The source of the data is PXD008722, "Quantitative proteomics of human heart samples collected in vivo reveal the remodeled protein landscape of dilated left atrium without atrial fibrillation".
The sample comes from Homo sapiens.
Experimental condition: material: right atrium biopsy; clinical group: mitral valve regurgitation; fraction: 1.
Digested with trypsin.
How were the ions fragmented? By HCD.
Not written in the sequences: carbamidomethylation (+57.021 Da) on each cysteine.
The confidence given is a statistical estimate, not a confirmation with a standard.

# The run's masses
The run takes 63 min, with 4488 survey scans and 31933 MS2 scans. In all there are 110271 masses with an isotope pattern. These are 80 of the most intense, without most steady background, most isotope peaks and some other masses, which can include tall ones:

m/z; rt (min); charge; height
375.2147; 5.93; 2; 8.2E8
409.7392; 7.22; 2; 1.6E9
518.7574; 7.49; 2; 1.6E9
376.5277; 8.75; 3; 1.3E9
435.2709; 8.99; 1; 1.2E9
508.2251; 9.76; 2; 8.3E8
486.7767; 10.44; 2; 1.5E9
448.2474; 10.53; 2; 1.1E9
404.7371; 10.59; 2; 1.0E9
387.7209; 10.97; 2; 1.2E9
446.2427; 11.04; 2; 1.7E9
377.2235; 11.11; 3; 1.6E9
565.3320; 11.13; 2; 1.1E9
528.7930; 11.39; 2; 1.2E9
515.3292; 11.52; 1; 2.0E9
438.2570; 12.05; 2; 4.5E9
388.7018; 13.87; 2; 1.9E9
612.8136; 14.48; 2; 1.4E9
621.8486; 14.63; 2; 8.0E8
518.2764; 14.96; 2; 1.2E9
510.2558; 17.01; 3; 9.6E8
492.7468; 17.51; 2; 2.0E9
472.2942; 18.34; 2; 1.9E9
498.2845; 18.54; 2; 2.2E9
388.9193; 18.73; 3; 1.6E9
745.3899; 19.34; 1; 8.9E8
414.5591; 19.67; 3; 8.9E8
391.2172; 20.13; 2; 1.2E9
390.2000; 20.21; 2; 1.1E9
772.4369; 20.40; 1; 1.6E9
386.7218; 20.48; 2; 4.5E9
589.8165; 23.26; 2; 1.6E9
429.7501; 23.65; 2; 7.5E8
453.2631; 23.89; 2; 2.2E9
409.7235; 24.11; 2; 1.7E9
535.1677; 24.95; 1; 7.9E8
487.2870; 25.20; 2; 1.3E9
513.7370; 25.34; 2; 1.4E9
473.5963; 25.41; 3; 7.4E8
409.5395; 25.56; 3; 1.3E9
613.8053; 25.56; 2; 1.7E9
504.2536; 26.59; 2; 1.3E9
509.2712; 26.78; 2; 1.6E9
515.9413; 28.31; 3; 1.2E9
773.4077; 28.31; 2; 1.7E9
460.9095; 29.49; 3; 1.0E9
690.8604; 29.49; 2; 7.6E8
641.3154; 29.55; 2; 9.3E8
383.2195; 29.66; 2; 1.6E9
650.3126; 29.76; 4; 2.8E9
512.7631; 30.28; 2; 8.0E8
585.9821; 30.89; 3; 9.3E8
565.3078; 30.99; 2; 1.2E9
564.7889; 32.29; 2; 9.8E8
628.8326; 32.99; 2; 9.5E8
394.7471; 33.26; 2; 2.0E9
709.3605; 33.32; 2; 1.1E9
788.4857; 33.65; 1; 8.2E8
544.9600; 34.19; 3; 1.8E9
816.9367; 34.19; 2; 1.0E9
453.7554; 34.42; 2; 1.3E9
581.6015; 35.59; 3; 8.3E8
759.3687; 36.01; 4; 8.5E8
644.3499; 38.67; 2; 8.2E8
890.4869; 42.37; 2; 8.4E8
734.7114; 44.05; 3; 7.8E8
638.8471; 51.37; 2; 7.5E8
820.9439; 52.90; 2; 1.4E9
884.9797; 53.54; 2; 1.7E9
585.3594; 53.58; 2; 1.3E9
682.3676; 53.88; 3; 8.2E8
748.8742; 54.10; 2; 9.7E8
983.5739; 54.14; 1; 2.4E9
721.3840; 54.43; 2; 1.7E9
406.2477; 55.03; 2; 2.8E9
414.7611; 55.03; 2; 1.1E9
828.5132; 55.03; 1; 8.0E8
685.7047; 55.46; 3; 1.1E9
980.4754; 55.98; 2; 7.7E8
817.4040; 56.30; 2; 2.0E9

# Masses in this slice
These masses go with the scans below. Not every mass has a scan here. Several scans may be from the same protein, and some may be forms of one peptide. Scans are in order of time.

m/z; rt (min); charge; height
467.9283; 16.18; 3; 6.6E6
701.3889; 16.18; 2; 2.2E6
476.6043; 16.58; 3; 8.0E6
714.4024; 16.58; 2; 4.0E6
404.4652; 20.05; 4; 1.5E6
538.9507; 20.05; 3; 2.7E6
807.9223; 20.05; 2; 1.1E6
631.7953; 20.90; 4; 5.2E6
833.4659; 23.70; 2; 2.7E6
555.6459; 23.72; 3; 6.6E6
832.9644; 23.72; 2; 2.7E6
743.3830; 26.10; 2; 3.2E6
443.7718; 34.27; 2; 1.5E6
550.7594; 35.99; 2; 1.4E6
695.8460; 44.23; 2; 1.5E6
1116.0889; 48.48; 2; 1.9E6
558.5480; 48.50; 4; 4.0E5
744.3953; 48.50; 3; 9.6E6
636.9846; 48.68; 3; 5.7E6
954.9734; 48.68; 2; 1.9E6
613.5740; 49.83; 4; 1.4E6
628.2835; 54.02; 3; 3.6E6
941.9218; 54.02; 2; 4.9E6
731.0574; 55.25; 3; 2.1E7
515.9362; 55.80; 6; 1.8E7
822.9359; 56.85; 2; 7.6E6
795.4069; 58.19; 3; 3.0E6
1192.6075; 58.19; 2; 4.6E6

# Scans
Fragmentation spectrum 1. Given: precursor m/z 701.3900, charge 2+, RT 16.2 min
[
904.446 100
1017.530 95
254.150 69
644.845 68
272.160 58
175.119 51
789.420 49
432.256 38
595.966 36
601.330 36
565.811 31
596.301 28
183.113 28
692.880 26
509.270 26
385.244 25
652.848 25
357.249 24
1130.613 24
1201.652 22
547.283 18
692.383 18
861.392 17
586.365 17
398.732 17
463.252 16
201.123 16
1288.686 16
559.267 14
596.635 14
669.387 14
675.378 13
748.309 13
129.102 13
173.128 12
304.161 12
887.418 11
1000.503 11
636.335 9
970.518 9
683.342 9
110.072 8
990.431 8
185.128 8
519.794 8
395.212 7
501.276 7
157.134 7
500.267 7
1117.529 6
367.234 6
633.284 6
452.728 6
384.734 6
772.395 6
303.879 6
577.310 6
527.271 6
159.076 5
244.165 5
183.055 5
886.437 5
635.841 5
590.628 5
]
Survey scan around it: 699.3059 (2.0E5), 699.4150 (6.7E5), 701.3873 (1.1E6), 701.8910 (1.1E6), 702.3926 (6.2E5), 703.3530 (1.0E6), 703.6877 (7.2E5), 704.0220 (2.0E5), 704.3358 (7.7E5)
Marked peaks: 157.134 -> int(AL-CO), 159.076 -> int(SA), 173.128 -> a2+, 175.119 -> y1+, 183.113 -> b2-H2O+, 185.128 -> int(AL), 201.123 -> b2+, 244.165 -> a3+, 254.150 -> b3-H2O+, 272.160 -> b3+, 304.161 -> y2+, 357.249 -> a4+, 367.234 -> b4-H2O+, 385.244 -> b4+, 395.212 -> y6++, 432.256 -> y3+, 452.728 -> y7++, 500.267 -> y8-H2O++, 509.270 -> y8++, 547.283 -> y4+, 565.811 -> y9++, 601.330 -> y10++, 635.841 -> y11-H2O++, 636.335 -> y11-NH3++, 644.845 -> y11++, 675.378 -> y5+, 692.383 -> precursor-H2O++, 692.880 -> precursor-NH3++, 772.395 -> y6-NH3+, 789.420 -> y6+, 886.437 -> y7-H2O+, 887.418 -> y7-NH3+, 904.446 -> y7+, 970.518 -> b9+, 1000.503 -> y8-NH3+, 1017.530 -> y8+, 1130.613 -> y9+, 1201.652 -> y10+, 1288.686 -> y11+
Likeliest peptide: ISALLDNKDKER
Confidence in the match: 99%
Source protein: Protein phosphatase 1 regulatory subunit 12B (PPP1R12B, O60237)

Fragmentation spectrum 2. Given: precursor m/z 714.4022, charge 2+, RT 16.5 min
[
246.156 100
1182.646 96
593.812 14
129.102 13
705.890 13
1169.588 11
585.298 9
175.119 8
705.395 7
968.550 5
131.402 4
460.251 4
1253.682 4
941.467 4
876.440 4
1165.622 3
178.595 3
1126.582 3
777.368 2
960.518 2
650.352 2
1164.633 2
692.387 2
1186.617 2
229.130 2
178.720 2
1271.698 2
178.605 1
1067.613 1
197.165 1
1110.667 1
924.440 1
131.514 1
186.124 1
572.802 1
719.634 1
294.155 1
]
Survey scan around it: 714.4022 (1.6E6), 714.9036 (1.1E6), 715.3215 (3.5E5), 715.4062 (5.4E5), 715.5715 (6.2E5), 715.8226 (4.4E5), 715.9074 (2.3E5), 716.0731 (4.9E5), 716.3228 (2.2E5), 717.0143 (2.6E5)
Marked peaks: 175.119 -> y1+, 229.130 -> y2-NH3+, 246.156 -> y2+, 460.251 -> y4+, 585.298 -> y11-NH3++, 593.812 -> y11++, 650.352 -> y12++, 705.395 -> precursor-H2O++, 705.890 -> precursor-NH3++, 777.368 -> y7+, 876.440 -> y8+, 968.550 -> b9+, 1067.613 -> b10+, 1164.633 -> b11-H2O+, 1165.622 -> b11-NH3+, 1169.588 -> y11-NH3+, 1182.646 -> b11+, 1186.617 -> y11+, 1253.682 -> b12+
Likeliest peptide: KIPGRVSTEVDAR
Confidence in the match: 99%
Source protein: Transaldolase (TALDO1, P37837)

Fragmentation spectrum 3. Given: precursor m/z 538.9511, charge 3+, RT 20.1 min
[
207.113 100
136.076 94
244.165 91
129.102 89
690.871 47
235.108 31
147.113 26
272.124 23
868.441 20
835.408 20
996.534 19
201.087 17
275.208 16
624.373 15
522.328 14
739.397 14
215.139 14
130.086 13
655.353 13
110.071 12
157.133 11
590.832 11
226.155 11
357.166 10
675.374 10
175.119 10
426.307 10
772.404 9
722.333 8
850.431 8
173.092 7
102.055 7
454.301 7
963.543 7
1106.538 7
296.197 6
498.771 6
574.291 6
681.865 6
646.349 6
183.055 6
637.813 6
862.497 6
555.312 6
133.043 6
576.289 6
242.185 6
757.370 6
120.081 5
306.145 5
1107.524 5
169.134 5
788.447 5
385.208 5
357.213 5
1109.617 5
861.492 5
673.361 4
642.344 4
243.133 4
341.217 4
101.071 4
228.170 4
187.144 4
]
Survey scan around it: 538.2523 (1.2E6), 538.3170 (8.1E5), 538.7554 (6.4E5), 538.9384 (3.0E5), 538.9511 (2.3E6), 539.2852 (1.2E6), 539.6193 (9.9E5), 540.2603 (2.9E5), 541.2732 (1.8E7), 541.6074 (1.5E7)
Marked peaks: 102.055 -> imm(E), 129.102 -> y1-H2O+, 130.086 -> y1-NH3+, 136.076 -> imm(Y), 147.113 -> y1+, 173.092 -> int(AE-CO), 201.087 -> int(AE), 207.113 -> a2+, 228.170 -> int(VK), 235.108 -> b2+, 242.185 -> int(LK), 272.124 -> int(AEA), 275.208 -> y2+, 306.145 -> b3+, 385.208 -> int(AEAL), 498.771 -> y8++, 555.312 -> y9++, 590.832 -> y10++, 624.373 -> y5+, 646.349 -> y11-H2O++, 655.353 -> y11++, 681.865 -> y12-H2O++, 690.871 -> y12++, 739.397 -> y6+, 772.404 -> y13++, 850.431 -> y7-H2O+, 868.441 -> y7+, 996.534 -> y8+, 1109.617 -> y9+
Likeliest peptide: AYAEALKEN[Deamidated]SYVKK
Confidence in the match: 99%
Source protein: Tropomodulin-1 (TMOD1, P28289)

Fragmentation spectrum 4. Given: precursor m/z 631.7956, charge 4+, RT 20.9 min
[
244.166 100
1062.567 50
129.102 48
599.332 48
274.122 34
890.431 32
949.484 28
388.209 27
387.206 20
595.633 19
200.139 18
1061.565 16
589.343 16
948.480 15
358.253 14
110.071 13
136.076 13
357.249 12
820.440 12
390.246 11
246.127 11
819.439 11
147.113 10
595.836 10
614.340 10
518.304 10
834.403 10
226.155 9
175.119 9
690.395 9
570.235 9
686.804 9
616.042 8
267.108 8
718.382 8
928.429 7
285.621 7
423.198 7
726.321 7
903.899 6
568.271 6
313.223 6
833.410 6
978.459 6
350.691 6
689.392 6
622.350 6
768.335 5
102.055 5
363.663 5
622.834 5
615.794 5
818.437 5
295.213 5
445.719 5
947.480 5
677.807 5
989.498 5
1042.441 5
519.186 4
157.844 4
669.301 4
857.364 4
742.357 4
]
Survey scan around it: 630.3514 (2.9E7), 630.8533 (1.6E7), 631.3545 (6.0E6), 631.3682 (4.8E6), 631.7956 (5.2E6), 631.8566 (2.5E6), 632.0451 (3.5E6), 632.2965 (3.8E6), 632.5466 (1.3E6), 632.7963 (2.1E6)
Marked peaks: no ion series assigned
Likeliest peptide: unidentified

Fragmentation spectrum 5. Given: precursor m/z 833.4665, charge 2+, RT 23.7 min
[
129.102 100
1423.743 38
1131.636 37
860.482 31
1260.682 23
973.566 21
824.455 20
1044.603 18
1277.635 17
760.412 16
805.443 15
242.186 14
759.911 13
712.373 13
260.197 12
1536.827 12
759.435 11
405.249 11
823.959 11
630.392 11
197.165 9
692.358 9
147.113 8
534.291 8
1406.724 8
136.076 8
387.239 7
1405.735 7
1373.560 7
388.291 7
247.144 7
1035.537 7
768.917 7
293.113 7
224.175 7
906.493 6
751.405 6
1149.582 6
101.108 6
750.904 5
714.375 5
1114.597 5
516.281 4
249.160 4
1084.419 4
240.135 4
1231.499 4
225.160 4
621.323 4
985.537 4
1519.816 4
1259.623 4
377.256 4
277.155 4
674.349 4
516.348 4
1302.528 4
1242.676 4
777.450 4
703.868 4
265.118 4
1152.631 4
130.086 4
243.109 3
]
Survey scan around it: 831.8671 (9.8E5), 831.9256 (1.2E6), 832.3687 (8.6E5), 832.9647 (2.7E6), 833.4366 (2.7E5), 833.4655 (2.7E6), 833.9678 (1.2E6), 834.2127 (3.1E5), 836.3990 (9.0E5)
Marked peaks: 101.108 -> a1+, 129.102 -> y1-H2O+, 130.086 -> y1-NH3+, 136.076 -> imm(Y), 147.113 -> y1+, 224.175 -> b2-H2O+, 225.160 -> b2-NH3+, 242.186 -> b2+, 243.109 -> int(NQ), 249.160 -> int(LY-CO), 260.197 -> y2+, 265.118 -> int(YE-CO), 277.155 -> int(LY), 293.113 -> int(YE), 377.256 -> a3+, 387.239 -> b3-H2O+, 388.291 -> y3+, 405.249 -> b3+, 516.281 -> b4-H2O+, 516.348 -> y4+, 534.291 -> b4+, 621.323 -> b5+, 630.392 -> y5+, 674.349 -> b6-H2O+, 692.358 -> b6+, 703.868 -> y12-NH3++, 712.373 -> y12++, 750.904 -> b13-H2O++, 751.405 -> b13-H2O++ M+1, 759.435 -> y6+, 759.911 -> b13++, 760.412 -> b13++ M+1, 768.917 -> y13++, 777.450 -> a7+, 805.443 -> b7+, 823.959 -> precursor-H2O++, 824.455 -> precursor-NH3++, 860.482 -> y7+, 906.493 -> b8+, 973.566 -> y8+, 1035.537 -> b9+, 1044.603 -> y9+, 1131.636 -> y10+, 1149.582 -> b10+, 1242.676 -> y11-H2O+, 1259.623 -> b11-H2O+, 1260.682 -> y11+, 1277.635 -> b11+, 1405.735 -> b12+, 1406.724 -> y12-NH3+, 1423.743 -> y12+, 1536.827 -> y13+
Likeliest peptide: KLYESALTENQKLK with an M+1 precursor
Confidence in the match: 99%
Source protein: Protein phosphatase 1 regulatory subunit 12B (PPP1R12B, O60237)

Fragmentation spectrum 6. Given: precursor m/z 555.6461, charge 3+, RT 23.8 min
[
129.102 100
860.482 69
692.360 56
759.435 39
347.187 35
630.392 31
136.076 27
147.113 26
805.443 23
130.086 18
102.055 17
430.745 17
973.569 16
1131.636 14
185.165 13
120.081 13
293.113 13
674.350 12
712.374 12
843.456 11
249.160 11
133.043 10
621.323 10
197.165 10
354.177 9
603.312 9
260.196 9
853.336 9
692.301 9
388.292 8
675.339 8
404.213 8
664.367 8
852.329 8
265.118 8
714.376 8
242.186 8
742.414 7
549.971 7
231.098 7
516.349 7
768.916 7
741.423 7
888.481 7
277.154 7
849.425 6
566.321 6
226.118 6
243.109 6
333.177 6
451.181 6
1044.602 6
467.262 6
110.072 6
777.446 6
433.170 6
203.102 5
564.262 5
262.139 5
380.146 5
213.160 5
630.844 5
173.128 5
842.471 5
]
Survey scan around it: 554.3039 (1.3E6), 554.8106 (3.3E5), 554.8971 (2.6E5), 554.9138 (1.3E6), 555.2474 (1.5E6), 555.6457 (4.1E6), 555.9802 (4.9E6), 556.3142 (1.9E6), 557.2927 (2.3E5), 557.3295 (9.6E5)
Marked peaks: 102.055 -> imm(E), 129.102 -> y1-H2O+, 130.086 -> y1-NH3+, 136.076 -> imm(Y), 147.113 -> y1+, 203.102 -> int(TE-CO), 231.098 -> int(TE), 242.186 -> b2+, 243.109 -> int(NQ), 249.160 -> int(LY-CO), 260.196 -> y2+, 265.118 -> int(YE-CO), 277.154 -> int(LY), 293.113 -> int(YE), 380.146 -> int(YES), 388.292 -> y3+, 430.745 -> y7++, 451.181 -> int(YESA), 516.349 -> y4+, 549.971 -> precursor-NH3+++, 566.321 -> y10++, 603.312 -> b5-H2O+, 621.323 -> b5+, 630.392 -> y5+, 630.844 -> y11++, 664.367 -> a6+, 674.350 -> b6-H2O+, 675.339 -> b6-NH3+, 692.360 -> b6+, 712.374 -> y12++, 741.423 -> y6-H2O+, 742.414 -> y6-NH3+, 759.435 -> y6+, 768.916 -> y13++, 777.446 -> a7+, 805.443 -> b7+, 842.471 -> y7-H2O+, 843.456 -> y7-NH3+, 860.482 -> y7+, 888.481 -> b8-H2O+, 973.569 -> y8+, 1044.602 -> y9+, 1131.636 -> y10+
Likeliest peptide: KLYESALTENQKLK
Confidence in the match: 99%
Source protein: Protein phosphatase 1 regulatory subunit 12B (PPP1R12B, O60237)
Another precursor seems to contribute: YKAAFTECCQAADK/3 at m/z 554.91, with 262.139 -> y2+, 333.177 -> y3+, 404.213 -> y4+, 692.301 -> y6+, 852.329 -> y7+

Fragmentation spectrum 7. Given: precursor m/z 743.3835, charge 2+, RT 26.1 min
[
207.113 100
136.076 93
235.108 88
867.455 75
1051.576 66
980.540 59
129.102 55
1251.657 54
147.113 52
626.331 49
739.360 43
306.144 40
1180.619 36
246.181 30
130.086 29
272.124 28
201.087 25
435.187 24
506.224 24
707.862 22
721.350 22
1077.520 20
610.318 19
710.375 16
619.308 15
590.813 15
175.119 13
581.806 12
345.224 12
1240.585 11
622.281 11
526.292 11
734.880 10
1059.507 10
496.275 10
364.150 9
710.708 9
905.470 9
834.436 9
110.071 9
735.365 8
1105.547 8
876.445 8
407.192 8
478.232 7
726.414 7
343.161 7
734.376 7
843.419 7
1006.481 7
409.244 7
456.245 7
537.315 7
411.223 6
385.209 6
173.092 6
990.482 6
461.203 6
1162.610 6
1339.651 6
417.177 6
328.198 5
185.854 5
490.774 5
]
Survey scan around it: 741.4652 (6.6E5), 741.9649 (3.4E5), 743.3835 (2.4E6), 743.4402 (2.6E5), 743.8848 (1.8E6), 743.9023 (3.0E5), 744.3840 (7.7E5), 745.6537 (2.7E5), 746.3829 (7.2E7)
Against scan 3, the neutral mass is about 129.08 Da lighter. Recurring here: that scan's b2+, b3+ and y1+. Shifted by that mass, divided by the ion's charge: scan 3's y6+ to 610.318 (y5+ here), y7+ to 739.360 (y6+ here), y8+ to 867.455 (y7+ here), y9+ to 980.540 (y8+ here), y9++ to 490.774 (y8++ here).
Marked peaks: 129.102 -> y1-H2O+, 130.086 -> y1-NH3+, 136.076 -> imm(Y), 147.113 -> y1+, 173.092 -> int(AE-CO), 201.087 -> int(AE), 207.113 -> a2+, 235.108 -> b2+, 246.181 -> y2+, 272.124 -> int(AEA), 306.144 -> b3+, 364.150 -> int(YAE), 385.209 -> int(AEAL), 407.192 -> a4+, 409.244 -> y3+, 417.177 -> b4-H2O+, 435.187 -> b4+, 478.232 -> a5+, 490.774 -> y8++, 496.275 -> y4+, 506.224 -> b5+, 526.292 -> y9++, 581.806 -> y10-H2O++, 590.813 -> y10++, 610.318 -> y5+, 619.308 -> b6+, 626.331 -> y11++, 707.862 -> y12++, 721.350 -> y6-H2O+, 734.376 -> precursor-H2O++, 734.880 -> precursor-H2O++ M+1, 739.360 -> y6+, 867.455 -> y7+, 876.445 -> b8+, 980.540 -> y8+, 990.482 -> b9+, 1051.576 -> y9+, 1059.507 -> b10-H2O+, 1077.520 -> b10+, 1162.610 -> y10-H2O+, 1180.619 -> y10+, 1240.585 -> b11+, 1251.657 -> y11+, 1339.651 -> b12+
Likeliest peptide: AYAEALKENSYVK
Confidence in the match: 99%
Source protein: Tropomodulin-1 (TMOD1, P28289)

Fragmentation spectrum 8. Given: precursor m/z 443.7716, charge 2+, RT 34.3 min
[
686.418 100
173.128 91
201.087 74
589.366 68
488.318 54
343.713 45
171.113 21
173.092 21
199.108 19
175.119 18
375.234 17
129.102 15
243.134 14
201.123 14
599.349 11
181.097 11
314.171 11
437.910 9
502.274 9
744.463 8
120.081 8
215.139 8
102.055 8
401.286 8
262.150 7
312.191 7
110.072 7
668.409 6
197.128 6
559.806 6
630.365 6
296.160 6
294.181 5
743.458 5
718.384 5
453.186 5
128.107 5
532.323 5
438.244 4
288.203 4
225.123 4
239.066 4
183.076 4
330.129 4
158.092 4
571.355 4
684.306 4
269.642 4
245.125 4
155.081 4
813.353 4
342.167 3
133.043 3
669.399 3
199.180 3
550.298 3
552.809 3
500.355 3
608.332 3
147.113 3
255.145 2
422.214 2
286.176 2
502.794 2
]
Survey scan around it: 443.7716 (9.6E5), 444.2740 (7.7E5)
Marked peaks: 158.092 -> y1-NH3+, 171.113 -> int(PT-CO), 173.128 -> a2+, 175.119 -> y1+, 181.097 -> int(PT-H2O), 197.128 -> int(TL-H2O), 199.108 -> int(PT), 201.123 -> b2+, 215.139 -> int(TL), 245.125 -> y2-NH3+, 262.150 -> y2+, 294.181 -> int(IPT-H2O), 312.191 -> int(IPT), 343.713 -> y6++, 375.234 -> y3+, 488.318 -> y4+, 571.355 -> y5-H2O+, 589.366 -> y5+, 668.409 -> y6-H2O+, 686.418 -> y6+
Likeliest peptide: SIPTLISR
Confidence in the match: 95%
Source protein: Regulator of chromosome condensation (RCC1, P18754)

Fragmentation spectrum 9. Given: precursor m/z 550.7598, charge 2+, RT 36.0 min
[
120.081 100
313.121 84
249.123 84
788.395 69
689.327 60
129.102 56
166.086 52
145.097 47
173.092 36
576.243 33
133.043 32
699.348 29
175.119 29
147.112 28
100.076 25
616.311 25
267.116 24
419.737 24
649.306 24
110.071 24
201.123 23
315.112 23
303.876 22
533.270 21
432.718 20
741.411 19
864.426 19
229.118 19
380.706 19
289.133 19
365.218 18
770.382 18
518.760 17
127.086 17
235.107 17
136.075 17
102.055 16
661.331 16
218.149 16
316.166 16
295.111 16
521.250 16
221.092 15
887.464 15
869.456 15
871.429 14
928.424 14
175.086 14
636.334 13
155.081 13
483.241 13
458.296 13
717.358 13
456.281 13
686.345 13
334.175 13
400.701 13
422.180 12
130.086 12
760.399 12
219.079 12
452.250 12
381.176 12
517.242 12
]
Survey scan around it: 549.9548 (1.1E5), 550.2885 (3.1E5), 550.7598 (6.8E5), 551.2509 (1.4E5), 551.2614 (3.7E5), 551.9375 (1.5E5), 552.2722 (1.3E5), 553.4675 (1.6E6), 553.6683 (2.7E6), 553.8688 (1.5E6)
Marked peaks: 120.081 -> imm(F), 133.043 -> imm(C(cam)), 145.097 -> a2+, 155.081 -> b2-H2O+, 166.086 -> y1+, 173.092 -> b2+, 249.123 -> y2-CH4SO+, 295.111 -> y2-H2O+, 313.121 -> y2+, 315.112 -> b3-H2O+, 456.281 -> int(KDLV), 517.242 -> int(CKDL), 518.760 -> precursor-CH4SO++, 576.243 -> b5+, 661.331 -> a6+, 689.327 -> b6+, 760.399 -> a7+, 770.382 -> b7-H2O+, 788.395 -> b7+, 864.426 -> y7-CH4SO+, 871.429 -> b8-CH4SO+, 928.424 -> y7+
Likeliest peptide: ATCKDLVM[Oxidation]F
Confidence in the match: 99%
Source protein: Adenylate kinase 2, mitochondrial (AK2, P54819)

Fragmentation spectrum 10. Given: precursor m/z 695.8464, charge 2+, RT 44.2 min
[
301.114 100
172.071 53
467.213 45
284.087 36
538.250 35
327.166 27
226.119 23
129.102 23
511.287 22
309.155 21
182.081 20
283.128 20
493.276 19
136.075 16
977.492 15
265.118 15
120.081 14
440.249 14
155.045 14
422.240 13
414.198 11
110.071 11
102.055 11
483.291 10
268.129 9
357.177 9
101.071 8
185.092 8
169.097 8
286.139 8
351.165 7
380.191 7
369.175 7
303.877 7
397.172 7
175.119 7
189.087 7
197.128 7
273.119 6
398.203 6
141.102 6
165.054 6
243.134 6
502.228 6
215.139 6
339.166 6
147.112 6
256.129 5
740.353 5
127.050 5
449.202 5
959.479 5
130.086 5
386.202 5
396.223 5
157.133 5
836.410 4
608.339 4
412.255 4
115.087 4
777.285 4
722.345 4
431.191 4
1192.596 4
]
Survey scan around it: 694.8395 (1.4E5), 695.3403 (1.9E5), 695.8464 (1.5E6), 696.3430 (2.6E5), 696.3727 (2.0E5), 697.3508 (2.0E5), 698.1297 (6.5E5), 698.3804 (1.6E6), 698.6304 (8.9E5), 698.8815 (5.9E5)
Marked peaks: 101.071 -> imm(Q), 102.055 -> imm(E), 136.075 -> imm(Y), 141.102 -> int(AP-CO), 155.045 -> b2-NH3+, 169.097 -> int(AP), 172.071 -> b2+, 182.081 -> y1+, 185.092 -> int(PS), 189.087 -> int(ST), 197.128 -> int(TI-H2O), 215.139 -> int(TI), 226.119 -> int(PQ), 243.134 -> int(EI), 256.129 -> int(APS), 265.118 -> y2-H2O+, 268.129 -> int(PST-H2O), 273.119 -> a3+, 283.128 -> y2+, 284.087 -> b3-NH3+, 286.139 -> int(PST), 301.114 -> b3+, 309.155 -> int(PQT-H2O), 327.166 -> int(PQT), 339.166 -> int(NEI-H2O), 357.177 -> int(NEI), 386.202 -> a4+, 397.172 -> b4-NH3+, 414.198 -> b4+, 440.249 -> int(IPQT), 449.202 -> y4-H2O+, 467.213 -> y4+, 511.287 -> int(PQTIA), 538.250 -> y5+, 608.339 -> int(PQTIAP), 722.345 -> b7-H2O+, 740.353 -> b7+, 836.410 -> b8-NH3+, 959.479 -> y9-H2O+, 977.492 -> y9+
Likeliest peptide: GNEIPQTIAPSTY
Confidence in the match: 99%
Source protein: Protein phosphatase 1 regulatory subunit 12B (PPP1R12B, O60237)

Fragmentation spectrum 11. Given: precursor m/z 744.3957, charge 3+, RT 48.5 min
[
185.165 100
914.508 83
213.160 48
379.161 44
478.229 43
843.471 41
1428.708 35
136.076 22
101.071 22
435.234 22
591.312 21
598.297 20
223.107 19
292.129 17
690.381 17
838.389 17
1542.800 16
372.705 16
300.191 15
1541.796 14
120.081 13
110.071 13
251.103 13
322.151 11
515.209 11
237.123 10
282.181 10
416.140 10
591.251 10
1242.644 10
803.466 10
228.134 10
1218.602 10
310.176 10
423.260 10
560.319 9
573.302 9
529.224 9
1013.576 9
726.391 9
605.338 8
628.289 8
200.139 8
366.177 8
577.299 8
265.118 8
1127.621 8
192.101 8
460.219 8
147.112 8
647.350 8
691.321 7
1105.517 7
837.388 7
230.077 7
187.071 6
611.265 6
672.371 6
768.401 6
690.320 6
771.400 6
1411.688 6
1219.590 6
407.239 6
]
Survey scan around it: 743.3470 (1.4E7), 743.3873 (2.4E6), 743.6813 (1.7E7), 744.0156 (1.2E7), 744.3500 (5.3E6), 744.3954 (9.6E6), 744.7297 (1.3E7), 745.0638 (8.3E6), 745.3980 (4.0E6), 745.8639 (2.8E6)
Marked peaks: 101.071 -> imm(Q), 110.071 -> imm(H), 136.076 -> imm(Y), 147.112 -> y1+, 185.165 -> a2+, 187.071 -> int(GE), 200.139 -> int(QV-CO), 213.160 -> b2+, 223.107 -> int(SY-CO), 228.134 -> int(QV), 230.077 -> int(DN), 251.103 -> int(SY), 282.181 -> b3-H2O+, 292.129 -> int(YQ), 300.191 -> b3+, 310.176 -> y2+, 322.151 -> int(PSH), 372.705 -> y6++, 379.161 -> int(SYQ), 416.140 -> int(GEDN), 423.260 -> y3+, 435.234 -> int(PSHL), 478.229 -> int(VSYQ), 560.319 -> y4+, 573.302 -> b5-H2O+, 591.312 -> b5+, 598.297 -> int(PSHLY), 647.350 -> y5+, 672.371 -> b6-H2O+, 690.381 -> b6+, 726.391 -> y6-H2O+, 771.400 -> y14++, 803.466 -> b7+, 843.471 -> y7+, 914.508 -> y8+, 1013.576 -> y9+, 1127.621 -> y10+, 1218.602 -> b11+, 1242.644 -> y11+, 1411.688 -> y13-NH3+, 1428.708 -> y13+, 1541.796 -> y14+, 1542.800 -> y14+ M+1
Likeliest peptide: IVSYQVIGEDNVAVPSHLYK
Confidence in the match: 99%
Source protein: Nuclease EXOG, mitochondrial (EXOG, Q9Y2C4)

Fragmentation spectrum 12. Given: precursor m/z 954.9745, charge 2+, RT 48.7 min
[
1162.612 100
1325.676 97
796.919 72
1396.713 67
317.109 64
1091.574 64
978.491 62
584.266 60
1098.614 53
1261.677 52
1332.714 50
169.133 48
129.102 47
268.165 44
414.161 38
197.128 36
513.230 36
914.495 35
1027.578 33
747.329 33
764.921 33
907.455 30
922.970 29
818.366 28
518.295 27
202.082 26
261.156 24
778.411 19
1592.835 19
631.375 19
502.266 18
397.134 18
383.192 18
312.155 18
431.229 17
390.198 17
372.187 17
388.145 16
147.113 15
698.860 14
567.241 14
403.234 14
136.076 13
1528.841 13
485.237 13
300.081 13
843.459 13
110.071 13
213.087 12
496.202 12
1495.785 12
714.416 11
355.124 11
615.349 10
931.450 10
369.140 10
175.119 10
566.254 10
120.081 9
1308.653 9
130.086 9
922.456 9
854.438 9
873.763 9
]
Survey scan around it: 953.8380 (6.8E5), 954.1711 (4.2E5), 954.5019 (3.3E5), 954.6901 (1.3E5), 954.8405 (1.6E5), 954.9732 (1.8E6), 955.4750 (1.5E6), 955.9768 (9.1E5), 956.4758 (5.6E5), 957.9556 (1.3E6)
Marked peaks: 129.102 -> y1-H2O+, 130.086 -> y1-NH3+, 136.076 -> imm(Y), 147.113 -> y1+, 169.133 -> int(PV-CO), 197.128 -> int(PV), 202.082 -> b2+, 213.087 -> int(DP), 261.156 -> y2+, 268.165 -> int(PVA), 300.081 -> b3-NH3+, 312.155 -> int(DPV), 317.109 -> b3+, 372.187 -> y3-H2O+, 383.192 -> int(DPVA), 390.198 -> y3+, 397.134 -> b4-NH3+, 414.161 -> b4+, 431.229 -> int(PVAY), 485.237 -> a5+, 496.202 -> b5-NH3+, 502.266 -> int(PVAYA), 513.230 -> b5+, 518.295 -> y4+, 566.254 -> b6-H2O+, 567.241 -> b6-NH3+, 584.266 -> b6+, 615.349 -> int(PVAYAL), 631.375 -> y5+, 698.860 -> y12++, 714.416 -> y6-CH4SO+, 747.329 -> b7+, 764.921 -> y14-CH4SO++, 778.411 -> y6+, 796.919 -> y14++, 818.366 -> b8+, 843.459 -> y7-CH4SO+, 854.438 -> y15++, 907.455 -> y7+, 914.495 -> y8-CH4SO+, 922.970 -> precursor-CH4SO++, 931.450 -> b9+, 978.491 -> y8+, 1027.578 -> y9-CH4SO+, 1091.574 -> y9+, 1098.614 -> y10-CH4SO+, 1162.612 -> y10+, 1261.677 -> y11-CH4SO+, 1308.653 -> y11-NH3+, 1325.676 -> y11+, 1332.714 -> y12-CH4SO+, 1396.713 -> y12+, 1495.785 -> y13+, 1528.841 -> y14-CH4SO+, 1592.835 -> y14+
Likeliest peptide: SNDPVAYALAEM[Oxidation]LKENK
Confidence in the match: 99%
Source protein: Tropomodulin-1 (TMOD1, P28289)

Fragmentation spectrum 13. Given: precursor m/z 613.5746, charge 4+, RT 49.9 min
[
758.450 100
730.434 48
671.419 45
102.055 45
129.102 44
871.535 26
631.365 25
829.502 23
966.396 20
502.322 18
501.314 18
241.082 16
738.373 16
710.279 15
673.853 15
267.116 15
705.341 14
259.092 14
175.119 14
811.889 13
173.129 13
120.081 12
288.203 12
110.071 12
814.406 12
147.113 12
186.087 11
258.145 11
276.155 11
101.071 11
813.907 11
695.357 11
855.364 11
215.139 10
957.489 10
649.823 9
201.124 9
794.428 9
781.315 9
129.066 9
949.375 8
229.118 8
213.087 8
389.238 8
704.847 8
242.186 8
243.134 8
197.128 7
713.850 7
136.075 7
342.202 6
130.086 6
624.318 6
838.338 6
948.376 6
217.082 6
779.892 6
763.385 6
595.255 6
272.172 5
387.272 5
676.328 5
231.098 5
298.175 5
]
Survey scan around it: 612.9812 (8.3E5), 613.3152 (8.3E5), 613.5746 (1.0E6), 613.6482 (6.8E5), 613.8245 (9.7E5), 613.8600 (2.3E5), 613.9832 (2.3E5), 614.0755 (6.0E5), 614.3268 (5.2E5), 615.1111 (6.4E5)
Marked peaks: 102.055 -> imm(E), 129.102 -> y1-H2O+, 130.086 -> y1-NH3+, 147.113 -> y1+, 242.186 -> b2+, 258.145 -> y2-H2O+, 276.155 -> y2+, 342.202 -> int(VEL), 389.238 -> y3+, 502.322 -> y4+, 631.365 -> y5+, 673.853 -> b13++, 676.328 -> b6+, 730.434 -> y6+, 738.373 -> b14++, 811.889 -> b15++, 829.502 -> y7+
Likeliest peptide: LKATM[Oxidation]DAGKLVSDEM[Oxidation]VVELIEK
Confidence in the match: 99%
Source protein: Adenylate kinase 2, mitochondrial (AK2, P54819)

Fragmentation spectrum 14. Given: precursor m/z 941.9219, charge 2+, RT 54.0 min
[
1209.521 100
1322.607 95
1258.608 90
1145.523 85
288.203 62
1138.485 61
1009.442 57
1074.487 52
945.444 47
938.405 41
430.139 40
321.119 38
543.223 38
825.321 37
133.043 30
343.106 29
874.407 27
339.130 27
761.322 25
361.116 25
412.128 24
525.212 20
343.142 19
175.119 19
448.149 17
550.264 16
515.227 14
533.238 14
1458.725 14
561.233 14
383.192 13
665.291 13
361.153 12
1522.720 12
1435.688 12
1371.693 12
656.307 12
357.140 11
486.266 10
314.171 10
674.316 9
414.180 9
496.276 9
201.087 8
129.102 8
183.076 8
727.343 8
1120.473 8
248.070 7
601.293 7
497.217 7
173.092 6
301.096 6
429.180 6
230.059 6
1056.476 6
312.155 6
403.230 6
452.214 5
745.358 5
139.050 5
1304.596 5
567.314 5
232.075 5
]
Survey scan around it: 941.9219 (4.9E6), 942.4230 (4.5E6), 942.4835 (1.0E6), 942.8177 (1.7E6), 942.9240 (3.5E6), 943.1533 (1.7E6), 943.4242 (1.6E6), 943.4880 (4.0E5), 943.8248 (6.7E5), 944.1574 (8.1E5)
Marked peaks: 133.043 -> imm(C(cam)), 173.092 -> a2+, 175.119 -> y1+, 183.076 -> b2-H2O+, 201.087 -> b2+, 230.059 -> int(CS-H2O), 232.075 -> int(AC), 248.070 -> int(CS), 288.203 -> y2+, 314.171 -> int(LAE), 343.106 -> b3-H2O+, 343.142 -> int(CSI-H2O), 361.116 -> b3+, 361.153 -> int(CSI), 403.230 -> y3+, 430.139 -> b4-H2O+, 448.149 -> b4+, 486.266 -> y4-CH4SO+, 533.238 -> y4-NH3+, 543.223 -> b5-H2O+, 550.264 -> y4+, 561.233 -> b5+, 601.293 -> y5-CH4SO+, 656.307 -> b6-H2O+, 665.291 -> y5+, 674.316 -> b6+, 727.343 -> b7-H2O+, 745.358 -> b7+, 761.322 -> y6-CH4SO+, 825.321 -> y6+, 874.407 -> y7-CH4SO+, 938.405 -> y7+, 945.444 -> y8-CH4SO+, 1009.442 -> y8+, 1074.487 -> y9-CH4SO+, 1120.473 -> y9-H2O+, 1138.485 -> y9+, 1145.523 -> y10-CH4SO+, 1209.521 -> y10+, 1258.608 -> y11-CH4SO+, 1304.596 -> y11-H2O+, 1322.607 -> y11+, 1371.693 -> y12-CH4SO+, 1435.688 -> y12+, 1458.725 -> y13-CH4SO+, 1522.720 -> y13+
Likeliest peptide: EACSILAEALCDM[Oxidation]DIR
Confidence in the match: 99%
Source protein: Protein phosphatase 1 regulatory subunit 12B (PPP1R12B, O60237)

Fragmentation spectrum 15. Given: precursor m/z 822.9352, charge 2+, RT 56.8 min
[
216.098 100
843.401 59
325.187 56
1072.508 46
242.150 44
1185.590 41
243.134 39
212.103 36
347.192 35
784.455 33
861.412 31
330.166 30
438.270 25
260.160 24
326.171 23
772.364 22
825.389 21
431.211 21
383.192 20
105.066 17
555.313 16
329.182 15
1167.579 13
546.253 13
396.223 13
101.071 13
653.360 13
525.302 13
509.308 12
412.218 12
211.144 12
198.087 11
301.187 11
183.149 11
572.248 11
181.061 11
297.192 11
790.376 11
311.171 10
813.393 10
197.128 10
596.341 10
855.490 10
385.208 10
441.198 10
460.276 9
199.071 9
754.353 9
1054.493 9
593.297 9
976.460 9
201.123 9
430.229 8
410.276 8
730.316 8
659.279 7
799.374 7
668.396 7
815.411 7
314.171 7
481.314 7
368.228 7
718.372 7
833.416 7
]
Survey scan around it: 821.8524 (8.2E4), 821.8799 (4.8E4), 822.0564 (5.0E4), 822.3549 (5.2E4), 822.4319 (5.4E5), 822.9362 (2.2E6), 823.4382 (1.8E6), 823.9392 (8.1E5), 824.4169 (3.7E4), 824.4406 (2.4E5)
Marked peaks: 101.071 -> imm(Q), 198.087 -> b3-H2O+, 201.123 -> int(SL), 212.103 -> int(PN), 216.098 -> b3+, 242.150 -> y2-H2O+, 243.134 -> y2-NH3+, 260.160 -> y2+, 301.187 -> a4+, 311.171 -> b4-H2O+, 325.187 -> int(PNI), 329.182 -> b4+, 330.166 -> y3-NH3+, 347.192 -> y3+, 396.223 -> int(LAPN), 412.218 -> b5-H2O+, 430.229 -> b5+, 438.270 -> int(PNII), 460.276 -> y4+, 525.302 -> int(PNIIS), 572.248 -> b6-H2O+, 653.360 -> int(PNIISQ), 659.279 -> b7-H2O+, 772.364 -> b8-H2O+, 784.455 -> y7+, 790.376 -> b8+, 833.416 -> a9+, 843.401 -> b9-H2O+, 855.490 -> y8+, 861.412 -> b9+, 1054.493 -> b11-H2O+, 1072.508 -> b11+, 1167.579 -> b12-H2O+, 1185.590 -> b12+
Likeliest peptide: GTGLTCSLAPNIISQL
Confidence in the match: 99%
Source protein: Peroxiredoxin-5, mitochondrial (PRDX5, P30044)

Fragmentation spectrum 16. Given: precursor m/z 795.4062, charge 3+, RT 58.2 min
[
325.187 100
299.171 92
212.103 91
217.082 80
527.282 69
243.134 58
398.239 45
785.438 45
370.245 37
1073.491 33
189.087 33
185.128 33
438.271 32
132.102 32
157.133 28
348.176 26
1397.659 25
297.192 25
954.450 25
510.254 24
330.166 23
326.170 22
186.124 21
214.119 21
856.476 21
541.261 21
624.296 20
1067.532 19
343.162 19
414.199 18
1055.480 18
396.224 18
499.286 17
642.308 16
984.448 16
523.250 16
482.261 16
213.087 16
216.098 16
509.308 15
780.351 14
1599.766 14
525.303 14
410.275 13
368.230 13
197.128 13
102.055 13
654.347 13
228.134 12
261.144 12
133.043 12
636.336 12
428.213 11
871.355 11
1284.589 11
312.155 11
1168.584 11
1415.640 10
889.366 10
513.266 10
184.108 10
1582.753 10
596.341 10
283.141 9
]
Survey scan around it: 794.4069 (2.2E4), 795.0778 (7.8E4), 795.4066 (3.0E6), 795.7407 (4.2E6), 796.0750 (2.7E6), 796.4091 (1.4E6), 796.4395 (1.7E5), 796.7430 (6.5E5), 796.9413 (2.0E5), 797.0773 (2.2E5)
Marked peaks: 102.055 -> imm(E), 132.102 -> y1+, 133.043 -> imm(C(cam)), 157.133 -> a2+, 185.128 -> b2+, 216.098 -> int(GTG), 243.134 -> y2-H2O+, 261.144 -> y2+, 283.141 -> int(APN), 299.171 -> b3+, 325.187 -> int(PNI), 326.170 -> int(VEP), 330.166 -> y3-H2O+, 343.162 -> int(NVE), 348.176 -> y3+, 370.245 -> a4+, 396.224 -> int(LAPN), 398.239 -> b4+, 438.271 -> int(PNII), 499.286 -> a5+, 510.254 -> b5-NH3+, 525.303 -> int(PNIIS), 527.282 -> b5+, 541.261 -> int(PDGTGL), 654.347 -> int(PNIISQ[Deamidated]), 785.438 -> y7+, 856.476 -> y8+, 954.450 -> b10+, 1067.532 -> b11+, 1168.584 -> b12+, 1415.640 -> b14+, 1582.753 -> b16-NH3+, 1599.766 -> b16+
Likeliest peptide: ALNVEPDGTGLTCSLAPNIISQ[Deamidated]L
Confidence in the match: 98%
Source protein: Peroxiredoxin-5, mitochondrial (PRDX5, P30044)

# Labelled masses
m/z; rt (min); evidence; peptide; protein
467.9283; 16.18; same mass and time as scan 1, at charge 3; ISALLDNKDKER; PPP1R12B
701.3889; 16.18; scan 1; ISALLDNKDKER; PPP1R12B
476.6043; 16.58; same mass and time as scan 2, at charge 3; KIPGRVSTEVDAR; TALDO1
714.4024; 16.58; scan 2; KIPGRVSTEVDAR; TALDO1
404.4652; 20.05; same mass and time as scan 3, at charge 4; AYAEALKEN[Deamidated]SYVKK; TMOD1
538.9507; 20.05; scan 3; AYAEALKEN[Deamidated]SYVKK; TMOD1
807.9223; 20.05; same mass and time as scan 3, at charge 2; AYAEALKEN[Deamidated]SYVKK; TMOD1
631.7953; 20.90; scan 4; unknown; -
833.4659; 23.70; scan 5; KLYESALTENQKLK with an M+1 precursor; PPP1R12B
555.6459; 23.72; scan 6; KLYESALTENQKLK; PPP1R12B
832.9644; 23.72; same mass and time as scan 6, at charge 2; KLYESALTENQKLK; PPP1R12B
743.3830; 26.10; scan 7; AYAEALKENSYVK; TMOD1
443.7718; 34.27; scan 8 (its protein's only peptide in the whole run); SIPTLISR; RCC1 (rests on one peptide)
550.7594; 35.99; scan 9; ATCKDLVM[Oxidation]F; AK2
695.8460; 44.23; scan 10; GNEIPQTIAPSTY; PPP1R12B
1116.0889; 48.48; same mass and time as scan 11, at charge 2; IVSYQVIGEDNVAVPSHLYK; EXOG
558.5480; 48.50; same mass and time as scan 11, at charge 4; IVSYQVIGEDNVAVPSHLYK; EXOG
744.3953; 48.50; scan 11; IVSYQVIGEDNVAVPSHLYK; EXOG
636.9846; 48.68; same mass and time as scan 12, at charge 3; SNDPVAYALAEM[Oxidation]LKENK; TMOD1
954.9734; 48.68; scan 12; SNDPVAYALAEM[Oxidation]LKENK; TMOD1
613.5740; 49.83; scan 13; LKATM[Oxidation]DAGKLVSDEM[Oxidation]VVELIEK; AK2
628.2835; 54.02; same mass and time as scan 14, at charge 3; EACSILAEALCDM[Oxidation]DIR; PPP1R12B
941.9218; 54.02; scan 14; EACSILAEALCDM[Oxidation]DIR; PPP1R12B
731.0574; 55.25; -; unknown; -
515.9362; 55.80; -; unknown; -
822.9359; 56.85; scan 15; GTGLTCSLAPNIISQL; PRDX5
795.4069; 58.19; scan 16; ALNVEPDGTGLTCSLAPNIISQ[Deamidated]L; PRDX5
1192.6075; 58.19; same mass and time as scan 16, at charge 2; ALNVEPDGTGLTCSLAPNIISQ[Deamidated]L; PRDX5

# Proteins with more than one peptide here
- Scans 1, 5, 6, 10 and 14: 4 peptides of Protein phosphatase 1 regulatory subunit 12B (PPP1R12B, O60237). These scans cover residues 264-279, 477-488, 537-549 and 884-897 of its 982 residues.
- Scans 3, 7 and 12: 3 peptides of Tropomodulin-1 (TMOD1, P28289). These scans cover residues 215-228 and 236-252 of its 359 residues.
- Scans 9 and 13: 2 peptides of Adenylate kinase 2, mitochondrial (AK2, P54819). These scans cover residues 64-85 and 230-238 of its 239 residues.
- Scans 15 and 16: 2 peptides of Peroxiredoxin-5, mitochondrial (PRDX5, P30044). These scans cover residues 192-214 of its 214 residues.